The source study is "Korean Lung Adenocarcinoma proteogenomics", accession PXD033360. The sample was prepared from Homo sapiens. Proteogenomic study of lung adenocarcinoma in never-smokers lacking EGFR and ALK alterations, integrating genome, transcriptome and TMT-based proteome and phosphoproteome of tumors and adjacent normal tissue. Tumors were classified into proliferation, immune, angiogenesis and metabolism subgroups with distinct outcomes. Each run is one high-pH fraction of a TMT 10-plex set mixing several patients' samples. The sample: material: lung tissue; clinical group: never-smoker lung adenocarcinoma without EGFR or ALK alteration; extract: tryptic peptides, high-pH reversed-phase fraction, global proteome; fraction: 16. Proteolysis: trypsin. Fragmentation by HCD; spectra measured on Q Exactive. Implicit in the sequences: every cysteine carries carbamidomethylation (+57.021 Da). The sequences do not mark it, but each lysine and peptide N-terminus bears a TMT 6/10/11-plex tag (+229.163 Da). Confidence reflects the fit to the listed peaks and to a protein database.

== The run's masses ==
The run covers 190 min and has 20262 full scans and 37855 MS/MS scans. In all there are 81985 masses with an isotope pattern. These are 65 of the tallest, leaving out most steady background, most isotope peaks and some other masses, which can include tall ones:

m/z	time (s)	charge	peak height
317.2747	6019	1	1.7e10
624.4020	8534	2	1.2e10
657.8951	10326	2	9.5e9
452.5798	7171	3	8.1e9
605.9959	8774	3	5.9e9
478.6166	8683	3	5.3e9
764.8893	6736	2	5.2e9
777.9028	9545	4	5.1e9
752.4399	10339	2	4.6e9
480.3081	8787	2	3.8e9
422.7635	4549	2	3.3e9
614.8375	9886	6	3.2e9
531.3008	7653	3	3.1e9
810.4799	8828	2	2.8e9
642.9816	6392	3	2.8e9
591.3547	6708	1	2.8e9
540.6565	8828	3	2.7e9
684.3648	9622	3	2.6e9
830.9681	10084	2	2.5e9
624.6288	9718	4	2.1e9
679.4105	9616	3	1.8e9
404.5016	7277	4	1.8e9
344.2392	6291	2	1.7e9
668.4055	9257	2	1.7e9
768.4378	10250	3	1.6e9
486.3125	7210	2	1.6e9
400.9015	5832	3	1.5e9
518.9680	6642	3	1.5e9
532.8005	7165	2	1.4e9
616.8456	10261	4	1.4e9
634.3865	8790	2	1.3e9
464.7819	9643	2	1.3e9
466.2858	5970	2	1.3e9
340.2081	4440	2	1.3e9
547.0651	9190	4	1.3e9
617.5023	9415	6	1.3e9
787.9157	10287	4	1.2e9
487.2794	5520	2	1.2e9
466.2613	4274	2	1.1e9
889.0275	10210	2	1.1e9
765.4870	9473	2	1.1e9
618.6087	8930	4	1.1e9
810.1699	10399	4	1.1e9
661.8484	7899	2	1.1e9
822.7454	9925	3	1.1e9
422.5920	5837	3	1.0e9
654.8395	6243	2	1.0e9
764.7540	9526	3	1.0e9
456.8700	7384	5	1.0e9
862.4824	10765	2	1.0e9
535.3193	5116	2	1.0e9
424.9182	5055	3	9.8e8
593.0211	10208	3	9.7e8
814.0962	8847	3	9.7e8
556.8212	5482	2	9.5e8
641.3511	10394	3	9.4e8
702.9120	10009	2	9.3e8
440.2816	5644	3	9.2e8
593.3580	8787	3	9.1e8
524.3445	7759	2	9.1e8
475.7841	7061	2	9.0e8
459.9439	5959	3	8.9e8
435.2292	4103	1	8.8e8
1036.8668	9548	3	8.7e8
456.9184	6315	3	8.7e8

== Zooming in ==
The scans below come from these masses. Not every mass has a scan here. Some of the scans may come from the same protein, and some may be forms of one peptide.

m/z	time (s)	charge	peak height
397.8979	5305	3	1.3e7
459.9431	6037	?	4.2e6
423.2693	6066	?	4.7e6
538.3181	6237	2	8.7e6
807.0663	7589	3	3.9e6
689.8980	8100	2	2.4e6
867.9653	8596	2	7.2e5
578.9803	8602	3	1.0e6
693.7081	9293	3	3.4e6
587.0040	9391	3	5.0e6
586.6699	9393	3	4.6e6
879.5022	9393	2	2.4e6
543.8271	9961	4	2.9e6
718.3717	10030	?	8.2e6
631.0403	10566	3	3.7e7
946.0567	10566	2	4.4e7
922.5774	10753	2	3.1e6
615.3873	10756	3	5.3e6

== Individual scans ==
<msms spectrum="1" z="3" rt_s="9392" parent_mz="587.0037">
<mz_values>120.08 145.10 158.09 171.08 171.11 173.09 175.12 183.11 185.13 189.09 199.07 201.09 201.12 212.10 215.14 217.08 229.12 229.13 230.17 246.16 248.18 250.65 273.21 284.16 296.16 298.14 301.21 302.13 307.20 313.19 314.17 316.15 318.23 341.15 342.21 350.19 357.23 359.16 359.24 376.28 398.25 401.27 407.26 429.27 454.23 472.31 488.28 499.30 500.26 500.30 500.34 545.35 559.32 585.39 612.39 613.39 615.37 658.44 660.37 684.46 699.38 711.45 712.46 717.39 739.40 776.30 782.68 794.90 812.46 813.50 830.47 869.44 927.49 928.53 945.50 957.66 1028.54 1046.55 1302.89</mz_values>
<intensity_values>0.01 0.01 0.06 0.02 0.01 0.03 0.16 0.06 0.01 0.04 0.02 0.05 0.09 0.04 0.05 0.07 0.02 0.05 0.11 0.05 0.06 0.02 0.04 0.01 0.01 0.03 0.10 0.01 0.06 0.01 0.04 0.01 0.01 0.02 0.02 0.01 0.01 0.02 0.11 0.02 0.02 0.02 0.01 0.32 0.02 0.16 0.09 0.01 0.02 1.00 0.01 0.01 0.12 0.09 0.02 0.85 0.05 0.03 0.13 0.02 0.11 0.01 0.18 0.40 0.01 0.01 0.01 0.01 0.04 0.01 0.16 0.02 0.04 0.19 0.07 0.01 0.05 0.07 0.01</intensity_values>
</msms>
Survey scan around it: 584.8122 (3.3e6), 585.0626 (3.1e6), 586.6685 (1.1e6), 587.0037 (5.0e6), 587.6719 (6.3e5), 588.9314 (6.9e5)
Candidates, best first:
  AQALVTDLGTAELAR picked at isotope +1 (high)
Protein: RAS protein activator like-3 (RASAL3, Q86YV0)
Peak assignments:
500.30 → b3+
613.39 → b4+
717.39 → y7+
429.27 → b2+
928.53 → b7+
712.46 → b5+
175.12 → y1+
472.31 → a3+
830.47 → y8+
660.37 → y6+
559.32 → y5+
359.24 → y3+
230.17 → cleaved tag
699.38 → y7-H2O+
301.21 → b1+
488.28 → y4+
201.12 → internal-VT
585.39 → a4+
217.08 → internal-TD
1046.55 → y10+
945.50 → y9+
183.11 → internal-VT-H2O
158.09 → y1-NH3+
1028.54 → y10-H2O+
201.09 → internal-AE
229.13 → y2-NH3+
246.16 → y2+
812.46 → y8-H2O+
273.21 → a1+
927.49 → y9-H2O+
189.09 → internal-TD-CO
314.17 → internal-AEL
173.09 → internal-TA
298.14 → internal-VTD-H2O
229.12 → internal-DL
342.21 → y3-NH3+
684.46 → a5+
359.16 → internal-GTAE
199.07 → internal-TD-H2O
401.27 → a2+
350.19 → y7-H2O++
185.13 → internal-AL
813.50 → b6+
302.13 → internal-TAE
145.10 → internal-TA-CO
313.19 → internal-QAL
171.11 → internal-LG
316.15 → internal-VTD
296.16 → internal-AEL-H2O

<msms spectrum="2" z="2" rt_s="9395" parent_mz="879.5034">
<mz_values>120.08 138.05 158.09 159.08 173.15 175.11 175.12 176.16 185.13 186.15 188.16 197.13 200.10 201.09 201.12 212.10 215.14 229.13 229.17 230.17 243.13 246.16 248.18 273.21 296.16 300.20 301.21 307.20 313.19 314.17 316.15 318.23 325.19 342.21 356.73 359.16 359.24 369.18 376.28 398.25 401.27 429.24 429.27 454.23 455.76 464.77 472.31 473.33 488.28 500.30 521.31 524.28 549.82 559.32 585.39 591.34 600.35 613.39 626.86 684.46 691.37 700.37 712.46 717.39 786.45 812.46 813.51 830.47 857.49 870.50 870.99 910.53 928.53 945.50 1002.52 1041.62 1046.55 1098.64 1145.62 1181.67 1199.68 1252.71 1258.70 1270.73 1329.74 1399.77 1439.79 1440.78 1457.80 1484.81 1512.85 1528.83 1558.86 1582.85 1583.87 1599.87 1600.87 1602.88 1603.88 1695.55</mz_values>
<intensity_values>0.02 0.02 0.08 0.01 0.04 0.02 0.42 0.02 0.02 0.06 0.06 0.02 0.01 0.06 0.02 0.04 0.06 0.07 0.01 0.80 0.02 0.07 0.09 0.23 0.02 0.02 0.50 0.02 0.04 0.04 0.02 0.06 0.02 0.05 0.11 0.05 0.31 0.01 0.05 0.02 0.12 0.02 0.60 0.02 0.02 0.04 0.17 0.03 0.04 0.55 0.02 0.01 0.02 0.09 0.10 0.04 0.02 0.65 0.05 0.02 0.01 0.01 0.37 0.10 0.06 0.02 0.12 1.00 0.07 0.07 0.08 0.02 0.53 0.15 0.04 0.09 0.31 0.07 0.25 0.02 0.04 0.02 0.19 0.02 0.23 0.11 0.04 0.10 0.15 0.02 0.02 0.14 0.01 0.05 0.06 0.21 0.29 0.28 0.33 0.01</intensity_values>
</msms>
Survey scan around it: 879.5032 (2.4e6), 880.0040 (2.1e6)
Candidates, best first:
  AQALVTDLGTAELAR (high)
Protein: RAS protein activator like-3 (RASAL3, Q86YV0)
Peak assignments:
830.47 → y8+
230.17 → cleaved tag
613.39 → b4+
429.27 → b2+
500.30 → b3+
928.53 → b7+
301.21 → b1+
175.12 → y1+
712.46 → b5+
1046.55 → y10+
359.24 → y3+
1145.62 → y11+
273.21 → a1+
1329.74 → y13+
1258.70 → y12+
472.31 → a3+
945.50 → y9+
1457.80 → y14+
813.51 → b6+
401.27 → a2+
1399.77 → b12+
1440.78 → y14-NH3+
717.39 → y7+
585.39 → a4+
1041.62 → b8+
559.32 → y5+
158.09 → y1-NH3+
870.99 → precursor-NH3++
1098.64 → b9+
246.16 → y2+
229.13 → y2-NH3+
870.50 → precursor-H2O++
201.09 → internal-AE
215.14 → internal-EL-CO
342.21 → y3-NH3+
359.16 → internal-GTAE
1439.79 → y14-H2O+
313.19 → internal-QAL
488.28 → y4+
1199.68 → b10+
314.17 → internal-AEL
684.46 → a5+
243.13 → internal-EL
1512.85 → b13+
185.13 → internal-AL
812.46 → y8-H2O+
1181.67 → b10-H2O+
201.12 → internal-VT
1252.71 → b11-H2O+
910.53 → b7-H2O+
296.16 → internal-AEL-H2O
1270.73 → b11+
316.15 → internal-VTD
159.08 → internal-GT
200.10 → internal-QA
700.37 → y7-NH3+

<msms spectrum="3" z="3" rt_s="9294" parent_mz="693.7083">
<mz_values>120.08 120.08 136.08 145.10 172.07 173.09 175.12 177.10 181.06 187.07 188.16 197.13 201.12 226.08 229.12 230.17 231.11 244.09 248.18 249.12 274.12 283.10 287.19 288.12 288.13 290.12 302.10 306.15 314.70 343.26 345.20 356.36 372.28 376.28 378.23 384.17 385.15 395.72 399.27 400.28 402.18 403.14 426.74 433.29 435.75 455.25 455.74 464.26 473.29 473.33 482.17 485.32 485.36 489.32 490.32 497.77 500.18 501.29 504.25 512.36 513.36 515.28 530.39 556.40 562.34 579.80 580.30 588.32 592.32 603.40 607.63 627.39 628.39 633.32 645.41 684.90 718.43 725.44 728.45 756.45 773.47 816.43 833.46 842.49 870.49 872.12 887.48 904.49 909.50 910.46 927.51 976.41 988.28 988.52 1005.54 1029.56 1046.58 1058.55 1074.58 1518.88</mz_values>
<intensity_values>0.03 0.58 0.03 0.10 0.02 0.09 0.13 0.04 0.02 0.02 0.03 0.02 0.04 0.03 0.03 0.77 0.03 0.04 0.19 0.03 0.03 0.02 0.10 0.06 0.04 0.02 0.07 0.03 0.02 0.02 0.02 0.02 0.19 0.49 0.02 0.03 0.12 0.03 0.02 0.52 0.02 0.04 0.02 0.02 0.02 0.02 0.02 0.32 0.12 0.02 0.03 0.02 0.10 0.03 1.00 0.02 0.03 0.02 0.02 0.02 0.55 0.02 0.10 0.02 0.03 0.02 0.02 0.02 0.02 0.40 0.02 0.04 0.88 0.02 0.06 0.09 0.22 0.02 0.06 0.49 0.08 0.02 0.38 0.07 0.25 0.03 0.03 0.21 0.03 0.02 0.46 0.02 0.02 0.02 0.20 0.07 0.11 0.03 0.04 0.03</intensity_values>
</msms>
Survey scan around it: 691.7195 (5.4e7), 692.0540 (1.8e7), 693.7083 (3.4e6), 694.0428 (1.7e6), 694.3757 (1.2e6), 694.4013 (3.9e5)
Candidates, best first:
  GLLDQNGFTADDINK (high)
Protein: Heat shock 70 kDa protein 14 (HSPA14, Q0VDF9)
Peak assignments:
490.32 → y2+
628.39 → b4+
230.17 → cleaved tag
120.08 → imm(F)
513.36 → b3+
400.28 → b2+
376.28 → y1+
756.45 → b5+
927.51 → b7+
603.40 → y3+
833.46 → y5+
870.49 → b6+
718.43 → y4+
904.49 → y6+
1005.54 → y7+
372.28 → a2+
473.29 → y2-NH3+
1046.58 → a8+
287.19 → b1+
485.36 → a3+
145.10 → internal-TA-CO
173.09 → internal-TA
842.49 → a6+
302.10 → internal-ADD
288.12 → internal-TAD
728.45 → a5+
201.12 → internal-LD-CO
288.13 → internal-GFT-H2O
244.09 → internal-DQ
1074.58 → b8+
403.14 → internal-TADD
306.15 → internal-GFT
909.50 → b7-H2O+
231.11 → internal-FT-H2O
249.12 → internal-FT
229.12 → internal-LD
172.07 → internal-NG
187.07 → internal-AD
988.52 → y7-NH3+
816.43 → y5-NH3+

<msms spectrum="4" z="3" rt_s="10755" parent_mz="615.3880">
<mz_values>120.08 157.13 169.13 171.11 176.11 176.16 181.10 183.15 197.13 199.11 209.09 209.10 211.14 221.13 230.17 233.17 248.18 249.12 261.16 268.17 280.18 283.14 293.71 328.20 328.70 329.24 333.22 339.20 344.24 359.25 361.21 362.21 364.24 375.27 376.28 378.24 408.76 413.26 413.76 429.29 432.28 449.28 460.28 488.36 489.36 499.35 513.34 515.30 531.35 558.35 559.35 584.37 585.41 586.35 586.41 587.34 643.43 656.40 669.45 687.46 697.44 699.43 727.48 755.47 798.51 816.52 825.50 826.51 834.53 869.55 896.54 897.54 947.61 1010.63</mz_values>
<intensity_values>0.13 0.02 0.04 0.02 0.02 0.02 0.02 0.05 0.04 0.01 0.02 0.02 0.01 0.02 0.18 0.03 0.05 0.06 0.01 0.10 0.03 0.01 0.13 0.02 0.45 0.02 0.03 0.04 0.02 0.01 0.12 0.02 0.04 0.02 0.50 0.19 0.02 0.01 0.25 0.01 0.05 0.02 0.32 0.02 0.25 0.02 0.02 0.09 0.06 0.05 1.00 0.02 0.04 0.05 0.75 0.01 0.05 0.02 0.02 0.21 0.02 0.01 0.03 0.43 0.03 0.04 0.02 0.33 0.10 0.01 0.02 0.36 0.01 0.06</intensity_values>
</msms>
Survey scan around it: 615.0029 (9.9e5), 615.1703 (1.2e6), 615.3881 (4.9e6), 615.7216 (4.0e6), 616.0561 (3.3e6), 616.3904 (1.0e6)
Candidates, best first:
  MVVPVAALFTPLK (high)
Protein: Protein transport protein Sec23A (SEC23A, Q15436)
Peak assignments:
559.35 → b3+
586.41 → y3+
376.28 → y1+
755.47 → b5+
897.54 → b7+
826.51 → b6+
460.28 → b2+
489.36 → y2+
687.46 → y4+
230.17 → cleaved tag
120.08 → imm(F)
293.71 → y3++
361.21 → b1+
834.53 → y5+
268.17 → internal-PVA
531.35 → a3+
249.12 → internal-FT
1010.63 → b8+
183.15 → internal-PL-CO
432.28 → a2+
816.52 → y5-H2O+
197.13 → internal-VP
339.20 → internal-PVAA
169.13 → internal-VP-CO
727.48 → a5+
233.17 → internal-LF-CO
333.22 → a1+
798.51 → a6+
656.40 → b4+
408.76 → y5-H2O++
181.10 → internal-TP-H2O
221.13 → internal-FT-CO
669.45 → y4-H2O+
171.11 → internal-VA
362.21 → internal-LFT
344.24 → y4++
261.16 → internal-LF
869.55 → a7+
199.11 → internal-TP
211.14 → internal-PL
947.61 → y6+
359.25 → y1-NH3+

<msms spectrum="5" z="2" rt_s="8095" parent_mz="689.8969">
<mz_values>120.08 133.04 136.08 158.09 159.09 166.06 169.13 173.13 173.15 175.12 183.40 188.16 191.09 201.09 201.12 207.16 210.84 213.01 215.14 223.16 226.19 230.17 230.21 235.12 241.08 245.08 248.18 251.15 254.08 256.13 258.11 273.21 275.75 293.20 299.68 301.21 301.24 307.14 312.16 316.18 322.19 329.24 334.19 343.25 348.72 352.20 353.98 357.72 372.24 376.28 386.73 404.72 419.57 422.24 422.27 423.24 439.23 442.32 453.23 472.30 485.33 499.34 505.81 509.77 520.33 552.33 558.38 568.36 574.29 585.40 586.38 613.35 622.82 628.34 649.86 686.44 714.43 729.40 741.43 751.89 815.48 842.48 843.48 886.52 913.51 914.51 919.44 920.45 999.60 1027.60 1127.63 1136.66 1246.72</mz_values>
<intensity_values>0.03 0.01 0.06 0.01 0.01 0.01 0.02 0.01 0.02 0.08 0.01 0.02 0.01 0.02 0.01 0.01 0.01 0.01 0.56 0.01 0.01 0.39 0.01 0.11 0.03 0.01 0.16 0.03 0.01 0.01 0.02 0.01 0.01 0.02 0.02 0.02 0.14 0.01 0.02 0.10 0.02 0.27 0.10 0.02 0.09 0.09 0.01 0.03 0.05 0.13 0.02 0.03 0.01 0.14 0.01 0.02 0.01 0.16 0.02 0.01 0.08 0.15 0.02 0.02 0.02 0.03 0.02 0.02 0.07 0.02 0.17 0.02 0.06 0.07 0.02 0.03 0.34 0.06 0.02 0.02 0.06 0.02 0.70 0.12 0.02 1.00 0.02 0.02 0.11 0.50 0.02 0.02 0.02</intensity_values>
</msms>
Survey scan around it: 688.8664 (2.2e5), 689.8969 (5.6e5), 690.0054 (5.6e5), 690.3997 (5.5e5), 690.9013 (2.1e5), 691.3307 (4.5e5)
Candidates, best first:
  VLGSQEALHPV (high)
Protein: Amine oxidase [flavin-containing] A (MAOA, P21397)
Peak assignments:
914.51 → b7+
843.48 → b6+
215.14 → y2+
1027.60 → b8+
230.17 → cleaved tag
714.43 → b5+
329.24 → b1+
586.38 → b4+
442.32 → b2+
499.34 → b3+
301.24 → a1+
886.52 → a7+
999.60 → a8+
235.12 → internal-HP
334.19 → y3-H2O+
352.20 → y3+
815.48 → a6+
251.15 → internal-LH
686.44 → a5+
920.45 → y9-NH3+
558.38 → a4+
258.11 → internal-QE
568.36 → b4-H2O+
322.19 → internal-ALH
201.09 → internal-EA
223.16 → internal-LH-CO

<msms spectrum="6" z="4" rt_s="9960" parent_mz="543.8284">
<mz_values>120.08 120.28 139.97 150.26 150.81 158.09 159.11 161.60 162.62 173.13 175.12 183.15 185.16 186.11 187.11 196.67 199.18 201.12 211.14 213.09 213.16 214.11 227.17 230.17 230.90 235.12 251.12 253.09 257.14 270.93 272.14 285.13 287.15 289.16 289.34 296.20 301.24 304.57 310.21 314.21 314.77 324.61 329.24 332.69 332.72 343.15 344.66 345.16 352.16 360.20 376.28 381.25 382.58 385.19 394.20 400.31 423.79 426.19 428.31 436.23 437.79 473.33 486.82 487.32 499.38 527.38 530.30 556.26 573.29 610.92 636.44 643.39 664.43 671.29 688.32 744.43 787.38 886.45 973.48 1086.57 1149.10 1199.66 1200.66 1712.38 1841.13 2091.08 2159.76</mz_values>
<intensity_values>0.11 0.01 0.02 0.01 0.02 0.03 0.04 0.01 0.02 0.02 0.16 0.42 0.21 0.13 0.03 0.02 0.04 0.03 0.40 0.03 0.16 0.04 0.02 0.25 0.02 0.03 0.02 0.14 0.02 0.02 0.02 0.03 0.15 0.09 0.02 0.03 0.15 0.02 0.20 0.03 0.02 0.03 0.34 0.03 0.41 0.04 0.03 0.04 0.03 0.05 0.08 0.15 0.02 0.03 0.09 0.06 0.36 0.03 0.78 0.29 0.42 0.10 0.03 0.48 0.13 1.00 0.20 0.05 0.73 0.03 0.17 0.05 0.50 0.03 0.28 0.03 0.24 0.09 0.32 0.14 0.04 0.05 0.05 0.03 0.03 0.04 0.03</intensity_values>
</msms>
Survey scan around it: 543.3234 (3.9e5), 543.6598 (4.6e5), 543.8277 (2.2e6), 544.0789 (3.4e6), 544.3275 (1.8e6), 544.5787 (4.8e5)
Candidates, best first:
  VVVHPLVLLSVVDHFNR (high)
Protein: 26S proteasome non-ATPase regulatory subunit 7 (PSMD7, P51665)
Peak assignments:
527.38 → b3+
428.31 → b2+
573.29 → y4+
664.43 → b4+
487.32 → b7++
437.79 → b6++
183.15 → internal-PL-CO
332.72 → b4++
211.14 → internal-PL
329.24 → b1+
973.48 → y8+
436.23 → y3+
688.32 → y5+
230.17 → cleaved tag
787.38 → y6+
185.16 → internal-LV-CO
310.21 → internal-PLV
636.44 → a4+
213.16 → internal-LV
175.12 → y1+
381.25 → b5++
301.24 → a1+
287.15 → y4++
1086.57 → y9+
253.09 → internal-DH
499.38 → a3+
120.08 → imm(F)
289.16 → y2+
394.20 → y6++
886.45 → y7+
400.31 → a2+
556.26 → y4-NH3+
1200.66 → y10+ isotope
1199.66 → y10+
159.11 → internal-SV-CO
199.18 → internal-LL-CO
285.13 → internal-HF
296.20 → internal-LLS-H2O
671.29 → y5-NH3+
385.19 → y6-H2O++
314.21 → internal-LLS
352.16 → internal-VDH
201.12 → internal-LS
235.12 → internal-HP
344.66 → y5++
187.11 → internal-SV
158.09 → y1-NH3+
227.17 → internal-LL
257.14 → internal-HF-CO
272.14 → y2-NH3+
173.13 → internal-LS-CO

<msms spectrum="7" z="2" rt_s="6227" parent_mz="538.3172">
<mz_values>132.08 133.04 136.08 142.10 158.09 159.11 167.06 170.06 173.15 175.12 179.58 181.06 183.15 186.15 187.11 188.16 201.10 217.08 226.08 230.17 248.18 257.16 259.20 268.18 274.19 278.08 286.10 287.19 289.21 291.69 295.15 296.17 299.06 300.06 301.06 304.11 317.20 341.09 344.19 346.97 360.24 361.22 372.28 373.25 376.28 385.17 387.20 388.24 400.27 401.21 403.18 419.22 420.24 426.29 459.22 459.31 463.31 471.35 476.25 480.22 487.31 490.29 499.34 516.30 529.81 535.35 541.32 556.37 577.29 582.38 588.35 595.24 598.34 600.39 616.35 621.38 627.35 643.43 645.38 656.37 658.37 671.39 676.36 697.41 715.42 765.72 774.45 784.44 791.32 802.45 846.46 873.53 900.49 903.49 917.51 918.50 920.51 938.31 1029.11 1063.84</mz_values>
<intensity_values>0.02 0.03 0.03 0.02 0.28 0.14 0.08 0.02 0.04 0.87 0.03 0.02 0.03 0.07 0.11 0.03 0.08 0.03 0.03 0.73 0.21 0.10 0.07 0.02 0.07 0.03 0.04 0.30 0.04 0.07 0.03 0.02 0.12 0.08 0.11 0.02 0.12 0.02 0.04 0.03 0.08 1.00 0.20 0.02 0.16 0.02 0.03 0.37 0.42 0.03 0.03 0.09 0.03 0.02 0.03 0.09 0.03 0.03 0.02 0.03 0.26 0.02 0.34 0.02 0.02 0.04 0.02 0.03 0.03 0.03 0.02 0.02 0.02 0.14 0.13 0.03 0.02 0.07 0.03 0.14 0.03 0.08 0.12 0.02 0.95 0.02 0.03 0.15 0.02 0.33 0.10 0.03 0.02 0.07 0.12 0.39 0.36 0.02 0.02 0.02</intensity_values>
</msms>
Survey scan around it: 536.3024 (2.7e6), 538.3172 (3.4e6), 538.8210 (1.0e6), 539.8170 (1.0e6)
Candidates, best first:
  GIVTDSVR (high)
Protein: Nidogen-1 (NID1, P14543)
Peak assignments:
361.22 → y3+
715.42 → b5+
175.12 → y1+
230.17 → cleaved tag
400.27 → b2+
499.34 → b3+
802.45 → b6+
287.19 → b1+
158.09 → y1-NH3+
372.28 → a2+
784.44 → b6-H2O+
159.11 → internal-SV-CO
600.39 → b4+
676.36 → y6+
187.11 → internal-SV
257.16 → y2-NH3+
259.20 → a1+
274.19 → y2+
286.10 → internal-TDS-H2O
344.19 → y3-NH3+
471.35 → a3+
582.38 → b4-H2O+
403.18 → internal-VTDS
774.45 → a6+
217.08 → internal-TD
577.29 → y5+
459.22 → y4-NH3+
304.11 → internal-TDS
697.41 → b5-H2O+
476.25 → y4+

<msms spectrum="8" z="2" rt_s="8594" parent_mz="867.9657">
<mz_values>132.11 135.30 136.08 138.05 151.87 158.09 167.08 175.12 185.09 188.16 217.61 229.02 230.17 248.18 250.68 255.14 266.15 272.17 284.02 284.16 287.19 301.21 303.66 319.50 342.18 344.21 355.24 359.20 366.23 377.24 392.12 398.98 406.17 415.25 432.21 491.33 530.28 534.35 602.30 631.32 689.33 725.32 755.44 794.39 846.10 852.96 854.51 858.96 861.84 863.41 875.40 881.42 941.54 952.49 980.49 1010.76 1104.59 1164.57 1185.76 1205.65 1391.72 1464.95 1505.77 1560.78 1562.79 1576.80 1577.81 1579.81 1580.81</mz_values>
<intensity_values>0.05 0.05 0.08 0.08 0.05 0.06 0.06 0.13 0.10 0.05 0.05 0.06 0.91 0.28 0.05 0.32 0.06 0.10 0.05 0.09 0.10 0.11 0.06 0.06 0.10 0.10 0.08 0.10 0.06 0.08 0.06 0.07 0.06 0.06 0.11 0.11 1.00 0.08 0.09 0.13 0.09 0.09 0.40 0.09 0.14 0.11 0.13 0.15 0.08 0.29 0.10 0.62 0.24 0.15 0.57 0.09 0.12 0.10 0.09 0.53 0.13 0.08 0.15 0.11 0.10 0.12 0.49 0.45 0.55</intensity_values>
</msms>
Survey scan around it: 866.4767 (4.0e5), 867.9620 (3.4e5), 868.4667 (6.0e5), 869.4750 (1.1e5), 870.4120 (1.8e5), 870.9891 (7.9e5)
Candidates, best first:
  GGADTYSVPSVLSPR (high)
Protein: Nidogen-1 (NID1, P14543)
Peak assignments:
530.28 → b4+
230.17 → cleaved tag
881.42 → b7+
980.49 → b8+
1205.65 → y11+
755.44 → y7+
255.14 → y2-NH3+
863.41 → b7-H2O+
941.54 → y9+
858.96 → precursor-H2O++
952.49 → a8+
854.51 → y8+
1391.72 → y13+
175.12 → y1+
631.32 → b5+
185.09 → internal-PS
287.19 → b1+
344.21 → b2+
272.17 → y2+
342.18 → y3-NH3+
359.20 → y3+
1164.57 → b10+
794.39 → b6+
284.16 → internal-SVP
136.08 → imm(Y)
158.09 → y1-NH3+
167.08 → internal-PS-H2O
415.25 → b3+
266.15 → internal-SVP-H2O

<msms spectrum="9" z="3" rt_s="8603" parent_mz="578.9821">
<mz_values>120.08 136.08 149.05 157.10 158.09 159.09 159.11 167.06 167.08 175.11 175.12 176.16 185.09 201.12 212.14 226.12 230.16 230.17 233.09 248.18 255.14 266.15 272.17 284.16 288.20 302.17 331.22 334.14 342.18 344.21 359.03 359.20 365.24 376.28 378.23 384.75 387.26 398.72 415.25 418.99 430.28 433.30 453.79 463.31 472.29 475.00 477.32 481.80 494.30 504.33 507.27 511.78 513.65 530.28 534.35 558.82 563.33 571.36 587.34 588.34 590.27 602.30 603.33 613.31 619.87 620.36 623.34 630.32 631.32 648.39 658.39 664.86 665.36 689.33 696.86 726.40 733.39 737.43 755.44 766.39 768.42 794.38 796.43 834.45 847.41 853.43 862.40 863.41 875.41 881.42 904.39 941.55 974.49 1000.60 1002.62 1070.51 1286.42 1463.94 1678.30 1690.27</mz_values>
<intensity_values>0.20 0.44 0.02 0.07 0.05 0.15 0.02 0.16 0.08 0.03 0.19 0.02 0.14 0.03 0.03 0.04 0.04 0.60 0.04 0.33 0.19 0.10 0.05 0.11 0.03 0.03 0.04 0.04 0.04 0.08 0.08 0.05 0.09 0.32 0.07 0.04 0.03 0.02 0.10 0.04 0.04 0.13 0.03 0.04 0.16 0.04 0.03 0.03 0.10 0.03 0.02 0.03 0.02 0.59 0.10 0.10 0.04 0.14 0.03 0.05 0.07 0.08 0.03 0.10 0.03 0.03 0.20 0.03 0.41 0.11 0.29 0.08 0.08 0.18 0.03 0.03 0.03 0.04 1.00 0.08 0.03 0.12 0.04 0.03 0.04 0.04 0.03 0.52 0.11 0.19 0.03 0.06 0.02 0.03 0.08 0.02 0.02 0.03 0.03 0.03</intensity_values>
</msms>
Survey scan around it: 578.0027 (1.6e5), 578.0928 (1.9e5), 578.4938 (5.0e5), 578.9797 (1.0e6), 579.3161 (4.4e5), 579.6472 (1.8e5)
The same neutral mass as scan 8, in a different charge state and at about the same time. The peaks in common include that scan's b5+, b6+, b7+, y1+, y2+, y3+, y7+ and y9+.
Candidates, best first:
  GGADTYSVPSVLSPR (fairly high)
Protein: Nidogen-1 (NID1, P14543)
Peak assignments:
755.44 → y7+
230.17 → cleaved tag
530.28 → b4+
863.41 → b7-H2O+
136.08 → imm(Y)
631.32 → b5+
658.39 → y6+
881.42 → b7+
255.14 → y2-NH3+
175.12 → y1+
472.29 → y4+
571.36 → y5+
185.09 → internal-PS
794.38 → b6+
284.16 → internal-SVP
613.31 → b5-H2O+
266.15 → internal-SVP-H2O
415.25 → b3+
766.39 → a6+
167.08 → internal-PS-H2O
344.21 → b2+
157.10 → internal-PS-CO
378.23 → y7++
941.55 → y9+
359.20 → y3+
272.17 → y2+
158.09 → y1-NH3+
342.18 → y3-NH3+
853.43 → a7+
737.43 → y7-H2O+
387.26 → a3+
201.12 → internal-LS
603.33 → y11++

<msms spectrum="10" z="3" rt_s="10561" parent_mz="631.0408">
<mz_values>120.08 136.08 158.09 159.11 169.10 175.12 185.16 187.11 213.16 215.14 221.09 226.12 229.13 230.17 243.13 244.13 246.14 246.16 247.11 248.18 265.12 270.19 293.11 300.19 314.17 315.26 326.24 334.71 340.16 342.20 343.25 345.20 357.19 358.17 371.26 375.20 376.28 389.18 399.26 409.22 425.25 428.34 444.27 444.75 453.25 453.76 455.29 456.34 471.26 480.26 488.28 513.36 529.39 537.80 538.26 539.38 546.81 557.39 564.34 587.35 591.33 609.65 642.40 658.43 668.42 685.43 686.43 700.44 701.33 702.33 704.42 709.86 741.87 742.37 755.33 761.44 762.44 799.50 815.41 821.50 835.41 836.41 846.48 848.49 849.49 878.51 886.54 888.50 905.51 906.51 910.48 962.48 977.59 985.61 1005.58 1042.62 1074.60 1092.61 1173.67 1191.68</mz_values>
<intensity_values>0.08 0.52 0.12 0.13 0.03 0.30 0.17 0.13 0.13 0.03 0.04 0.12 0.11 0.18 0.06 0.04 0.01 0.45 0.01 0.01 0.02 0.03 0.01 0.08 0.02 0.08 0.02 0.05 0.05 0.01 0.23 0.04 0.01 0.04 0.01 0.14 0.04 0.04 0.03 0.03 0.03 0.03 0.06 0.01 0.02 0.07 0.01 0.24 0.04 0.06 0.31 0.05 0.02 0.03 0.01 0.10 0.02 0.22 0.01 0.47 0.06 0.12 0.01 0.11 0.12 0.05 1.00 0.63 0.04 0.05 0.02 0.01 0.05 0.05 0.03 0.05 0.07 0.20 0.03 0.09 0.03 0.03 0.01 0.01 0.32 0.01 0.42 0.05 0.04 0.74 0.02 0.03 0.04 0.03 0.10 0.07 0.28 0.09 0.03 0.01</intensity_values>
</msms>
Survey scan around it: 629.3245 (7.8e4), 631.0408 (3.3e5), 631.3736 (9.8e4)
Candidates, best first:
  LLTEYGVSVLVLEAR (high)
Protein: Amine oxidase [flavin-containing] A (MAOA, P21397)
Peak assignments:
686.43 → b4+
906.51 → b6+
700.44 → y6+
136.08 → imm(Y)
587.35 → y5+
246.16 → y2+
886.54 → y8+
849.49 → b5+
488.28 → y4+
175.12 → y1+
1074.60 → b8-H2O+
456.34 → b2+
343.25 → b1+
557.39 → b3+
799.50 → y7+
230.17 → cleaved tag
185.16 → internal-VL-CO
375.20 → y3+
213.16 → internal-VL
187.11 → internal-VS
159.11 → internal-VS-CO
158.09 → y1-NH3+
226.12 → internal-GVS-H2O
668.42 → b4-H2O+
229.13 → y2-NH3+
658.43 → a4+
539.38 → b3-H2O+
1005.58 → b7+
821.50 → a5+
1092.61 → b8+
300.19 → internal-SVL
315.26 → a1+
1042.62 → y10+
243.13 → internal-LE
888.50 → b6-H2O+
221.09 → internal-YG
358.17 → y3-NH3+
471.26 → y4-NH3+
244.13 → internal-GVS
977.59 → a7+
169.10 → internal-VS-H2O
428.34 → a2+
215.14 → internal-LT
399.26 → internal-VSVL
985.61 → y9+
1173.67 → b9-H2O+
265.12 → internal-EY-CO
314.17 → internal-LEA
529.39 → a3+
326.24 → internal-LVL
342.20 → internal-VLE
455.29 → internal-LVLE
293.11 → internal-EY
357.19 → y3-H2O+
1191.68 → b9+

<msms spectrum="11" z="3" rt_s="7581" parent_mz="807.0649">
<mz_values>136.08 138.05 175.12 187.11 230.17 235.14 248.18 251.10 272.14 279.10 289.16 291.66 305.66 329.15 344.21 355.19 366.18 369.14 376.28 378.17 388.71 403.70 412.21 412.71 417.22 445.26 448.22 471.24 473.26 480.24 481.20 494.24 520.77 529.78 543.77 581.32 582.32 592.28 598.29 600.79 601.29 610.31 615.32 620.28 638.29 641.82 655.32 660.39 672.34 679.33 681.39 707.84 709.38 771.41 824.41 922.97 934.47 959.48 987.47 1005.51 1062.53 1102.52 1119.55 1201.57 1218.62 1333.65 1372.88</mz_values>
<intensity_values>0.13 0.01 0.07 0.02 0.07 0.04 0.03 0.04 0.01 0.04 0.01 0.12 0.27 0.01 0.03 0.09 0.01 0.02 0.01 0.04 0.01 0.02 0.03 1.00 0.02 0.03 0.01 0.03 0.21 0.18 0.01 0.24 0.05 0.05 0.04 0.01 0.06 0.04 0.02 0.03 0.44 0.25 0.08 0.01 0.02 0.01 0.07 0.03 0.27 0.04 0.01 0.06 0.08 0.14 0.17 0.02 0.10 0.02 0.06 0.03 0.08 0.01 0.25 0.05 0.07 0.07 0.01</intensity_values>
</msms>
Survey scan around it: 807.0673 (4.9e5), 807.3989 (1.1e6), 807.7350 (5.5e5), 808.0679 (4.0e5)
Candidates, best first:
  NEHVDYVDVGGAYVGPTQNR (high)
Protein: Amine oxidase [flavin-containing] A (MAOA, P21397)
Peak assignments:
412.71 → b5++
601.29 → b8++
305.66 → b3++
672.34 → y6+
1119.55 → y11+
610.31 → b3+
494.24 → b6++
473.26 → b2+
824.41 → b5+
771.41 → y7+
136.08 → imm(Y)
934.47 → y8+
355.19 → b4++
615.32 → y5+
1062.53 → y10+
709.38 → b4+
1218.62 → y12+
655.32 → y6-NH3+
1333.65 → y13+
175.12 → y1+
230.17 → cleaved tag
582.32 → a3+
987.47 → b6+
707.84 → b11++
1201.57 → b8+
679.33 → b10++
251.10 → internal-DY-CO
543.77 → b7++
378.17 → internal-VDY
279.10 → internal-DY
592.28 → b8-H2O++
1005.51 → y9+
445.26 → a2+
344.21 → b1+
417.22 → y3+
959.48 → a6+
598.29 → y5-NH3+
403.70 → b5-H2O++
272.14 → y2-NH3+
681.39 → a4+
289.16 → y2+
481.20 → internal-EHVD
329.15 → internal-DVGG
1102.52 → y11-NH3+
366.18 → internal-EHV
641.82 → b9-H2O++

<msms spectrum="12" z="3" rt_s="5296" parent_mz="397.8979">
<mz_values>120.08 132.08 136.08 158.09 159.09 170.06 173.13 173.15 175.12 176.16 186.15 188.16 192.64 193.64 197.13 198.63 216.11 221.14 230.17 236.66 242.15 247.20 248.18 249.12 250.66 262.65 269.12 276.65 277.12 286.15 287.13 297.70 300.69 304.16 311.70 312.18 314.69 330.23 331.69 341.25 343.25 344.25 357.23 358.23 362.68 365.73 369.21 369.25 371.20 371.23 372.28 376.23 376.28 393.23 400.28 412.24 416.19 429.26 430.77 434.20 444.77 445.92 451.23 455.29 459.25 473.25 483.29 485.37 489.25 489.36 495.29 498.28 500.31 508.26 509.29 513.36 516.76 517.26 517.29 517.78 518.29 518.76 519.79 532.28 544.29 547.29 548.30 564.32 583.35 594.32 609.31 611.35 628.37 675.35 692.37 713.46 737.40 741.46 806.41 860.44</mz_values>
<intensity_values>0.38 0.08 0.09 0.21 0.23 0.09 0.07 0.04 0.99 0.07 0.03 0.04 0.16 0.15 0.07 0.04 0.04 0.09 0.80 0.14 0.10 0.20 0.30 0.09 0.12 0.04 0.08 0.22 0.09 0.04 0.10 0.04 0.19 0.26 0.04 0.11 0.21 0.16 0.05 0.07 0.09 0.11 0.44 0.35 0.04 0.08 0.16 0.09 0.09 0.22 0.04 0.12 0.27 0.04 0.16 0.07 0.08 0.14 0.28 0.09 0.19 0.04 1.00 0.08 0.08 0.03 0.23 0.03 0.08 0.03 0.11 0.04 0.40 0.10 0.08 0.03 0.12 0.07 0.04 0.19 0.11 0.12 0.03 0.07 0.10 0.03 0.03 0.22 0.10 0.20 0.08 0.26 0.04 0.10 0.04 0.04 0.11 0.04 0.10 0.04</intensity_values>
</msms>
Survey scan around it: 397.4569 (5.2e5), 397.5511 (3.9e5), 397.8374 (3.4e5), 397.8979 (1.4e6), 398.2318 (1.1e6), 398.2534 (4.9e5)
Candidates, best first:
  RNQLFER (high)
Protein: Calpain-5 (CAPN5, O15484)
Peak assignments:
451.23 → y3+
175.12 → y1+
230.17 → cleaved tag
500.31 → b2+
120.08 → imm(F)
611.35 → b3-NH3+
304.16 → y2+
483.29 → b2-NH3+
371.23 → b4++
564.32 → y4+
314.69 → b3++
158.09 → y1-NH3+
444.77 → b5++
193.64 → b1++
250.66 → b2++
287.13 → y2-NH3+
806.41 → y6+
242.15 → b2-NH3++
675.35 → y5-NH3+
434.20 → y3-NH3+
509.29 → b6++
692.37 → y5+
286.15 → y2-H2O+
741.46 → b4+
628.37 → b3+
713.46 → a4+
547.29 → y4-NH3+

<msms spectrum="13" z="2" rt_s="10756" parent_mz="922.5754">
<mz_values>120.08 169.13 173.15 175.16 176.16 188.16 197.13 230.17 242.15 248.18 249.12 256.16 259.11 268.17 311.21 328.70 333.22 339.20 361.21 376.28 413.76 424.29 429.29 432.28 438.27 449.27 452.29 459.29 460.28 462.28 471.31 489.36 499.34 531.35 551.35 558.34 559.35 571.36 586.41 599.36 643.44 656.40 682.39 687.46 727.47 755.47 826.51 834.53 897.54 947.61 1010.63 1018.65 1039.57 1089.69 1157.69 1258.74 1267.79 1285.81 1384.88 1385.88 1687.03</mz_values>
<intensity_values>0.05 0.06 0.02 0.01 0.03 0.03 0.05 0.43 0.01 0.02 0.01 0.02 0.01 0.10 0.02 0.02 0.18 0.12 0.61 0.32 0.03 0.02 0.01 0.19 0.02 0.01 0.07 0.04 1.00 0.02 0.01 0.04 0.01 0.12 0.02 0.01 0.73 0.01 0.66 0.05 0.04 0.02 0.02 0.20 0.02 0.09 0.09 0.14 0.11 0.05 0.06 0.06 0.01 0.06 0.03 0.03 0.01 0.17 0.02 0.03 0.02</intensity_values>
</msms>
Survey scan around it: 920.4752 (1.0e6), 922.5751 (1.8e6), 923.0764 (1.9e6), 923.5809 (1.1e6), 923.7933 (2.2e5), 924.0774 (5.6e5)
Same neutral mass as scan 4, in a different charge state and at about the same time. The peaks in common include that scan's b7+, b8+, y1+, y2+, y3+, y4+, y5+ and y6+.
Candidates, best first:
  MVVPVAALFTPLK (high)
Protein: Protein transport protein Sec23A (SEC23A, Q15436)
Peak assignments:
460.28 → b2+
559.35 → b3+
586.41 → y3+
361.21 → b1+
230.17 → cleaved tag
376.28 → y1+
687.46 → y4+
432.28 → a2+
333.22 → a1+
1285.81 → y10+
834.53 → y5+
531.35 → a3+
339.20 → internal-PVAA
897.54 → b7+
268.17 → internal-PVA
755.47 → b5+
826.51 → b6+
452.29 → internal-PVAAL
1010.63 → b8+
169.13 → internal-VP-CO
1018.65 → y7+
1089.69 → y8+
120.08 → imm(F)
197.13 → internal-VP
947.61 → y6+
599.36 → internal-PVAALF
489.36 → y2+
1157.69 → b9+
1258.74 → b10+
1385.88 → y11+ isotope
1384.88 → y11+
727.47 → a5+
656.40 → b4+
256.16 → internal-AAL
1267.79 → y10-H2O+
242.15 → internal-VAA
249.12 → internal-FT

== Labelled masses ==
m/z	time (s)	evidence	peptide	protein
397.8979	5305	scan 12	RNQLFER	CAPN5
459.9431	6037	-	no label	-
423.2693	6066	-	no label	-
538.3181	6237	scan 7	GIVTDSVR	NID1
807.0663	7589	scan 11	NEHVDYVDVGGAYVGPTQNR	MAOA
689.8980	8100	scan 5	VLGSQEALHPV	MAOA
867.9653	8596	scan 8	GGADTYSVPSVLSPR	NID1
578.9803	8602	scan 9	GGADTYSVPSVLSPR	NID1
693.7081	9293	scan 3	GLLDQNGFTADDINK	HSPA14
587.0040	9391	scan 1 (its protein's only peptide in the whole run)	AQALVTDLGTAELAR picked at isotope +1	RASAL3 (rests on one peptide)
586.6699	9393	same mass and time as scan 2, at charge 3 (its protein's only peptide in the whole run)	AQALVTDLGTAELAR	RASAL3 (rests on one peptide)
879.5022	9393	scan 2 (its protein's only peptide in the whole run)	AQALVTDLGTAELAR	RASAL3 (rests on one peptide)
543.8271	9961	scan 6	VVVHPLVLLSVVDHFNR	PSMD7
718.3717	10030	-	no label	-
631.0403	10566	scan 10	LLTEYGVSVLVLEAR	MAOA
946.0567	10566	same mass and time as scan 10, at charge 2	LLTEYGVSVLVLEAR	MAOA
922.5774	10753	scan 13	MVVPVAALFTPLK	SEC23A
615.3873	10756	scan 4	MVVPVAALFTPLK	SEC23A

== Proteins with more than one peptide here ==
- Scans 5, 10 and 11: 3 peptides of Amine oxidase [flavin-containing] A (MAOA, P21397). These scans cover residues 31-45, 57-76 and 380-390 of its 527 residues.
- Scans 7, 8 and 9: 2 peptides of Nidogen-1 (NID1, P14543). These scans cover residues 321-335 and 1068-1075 of its 1247 residues.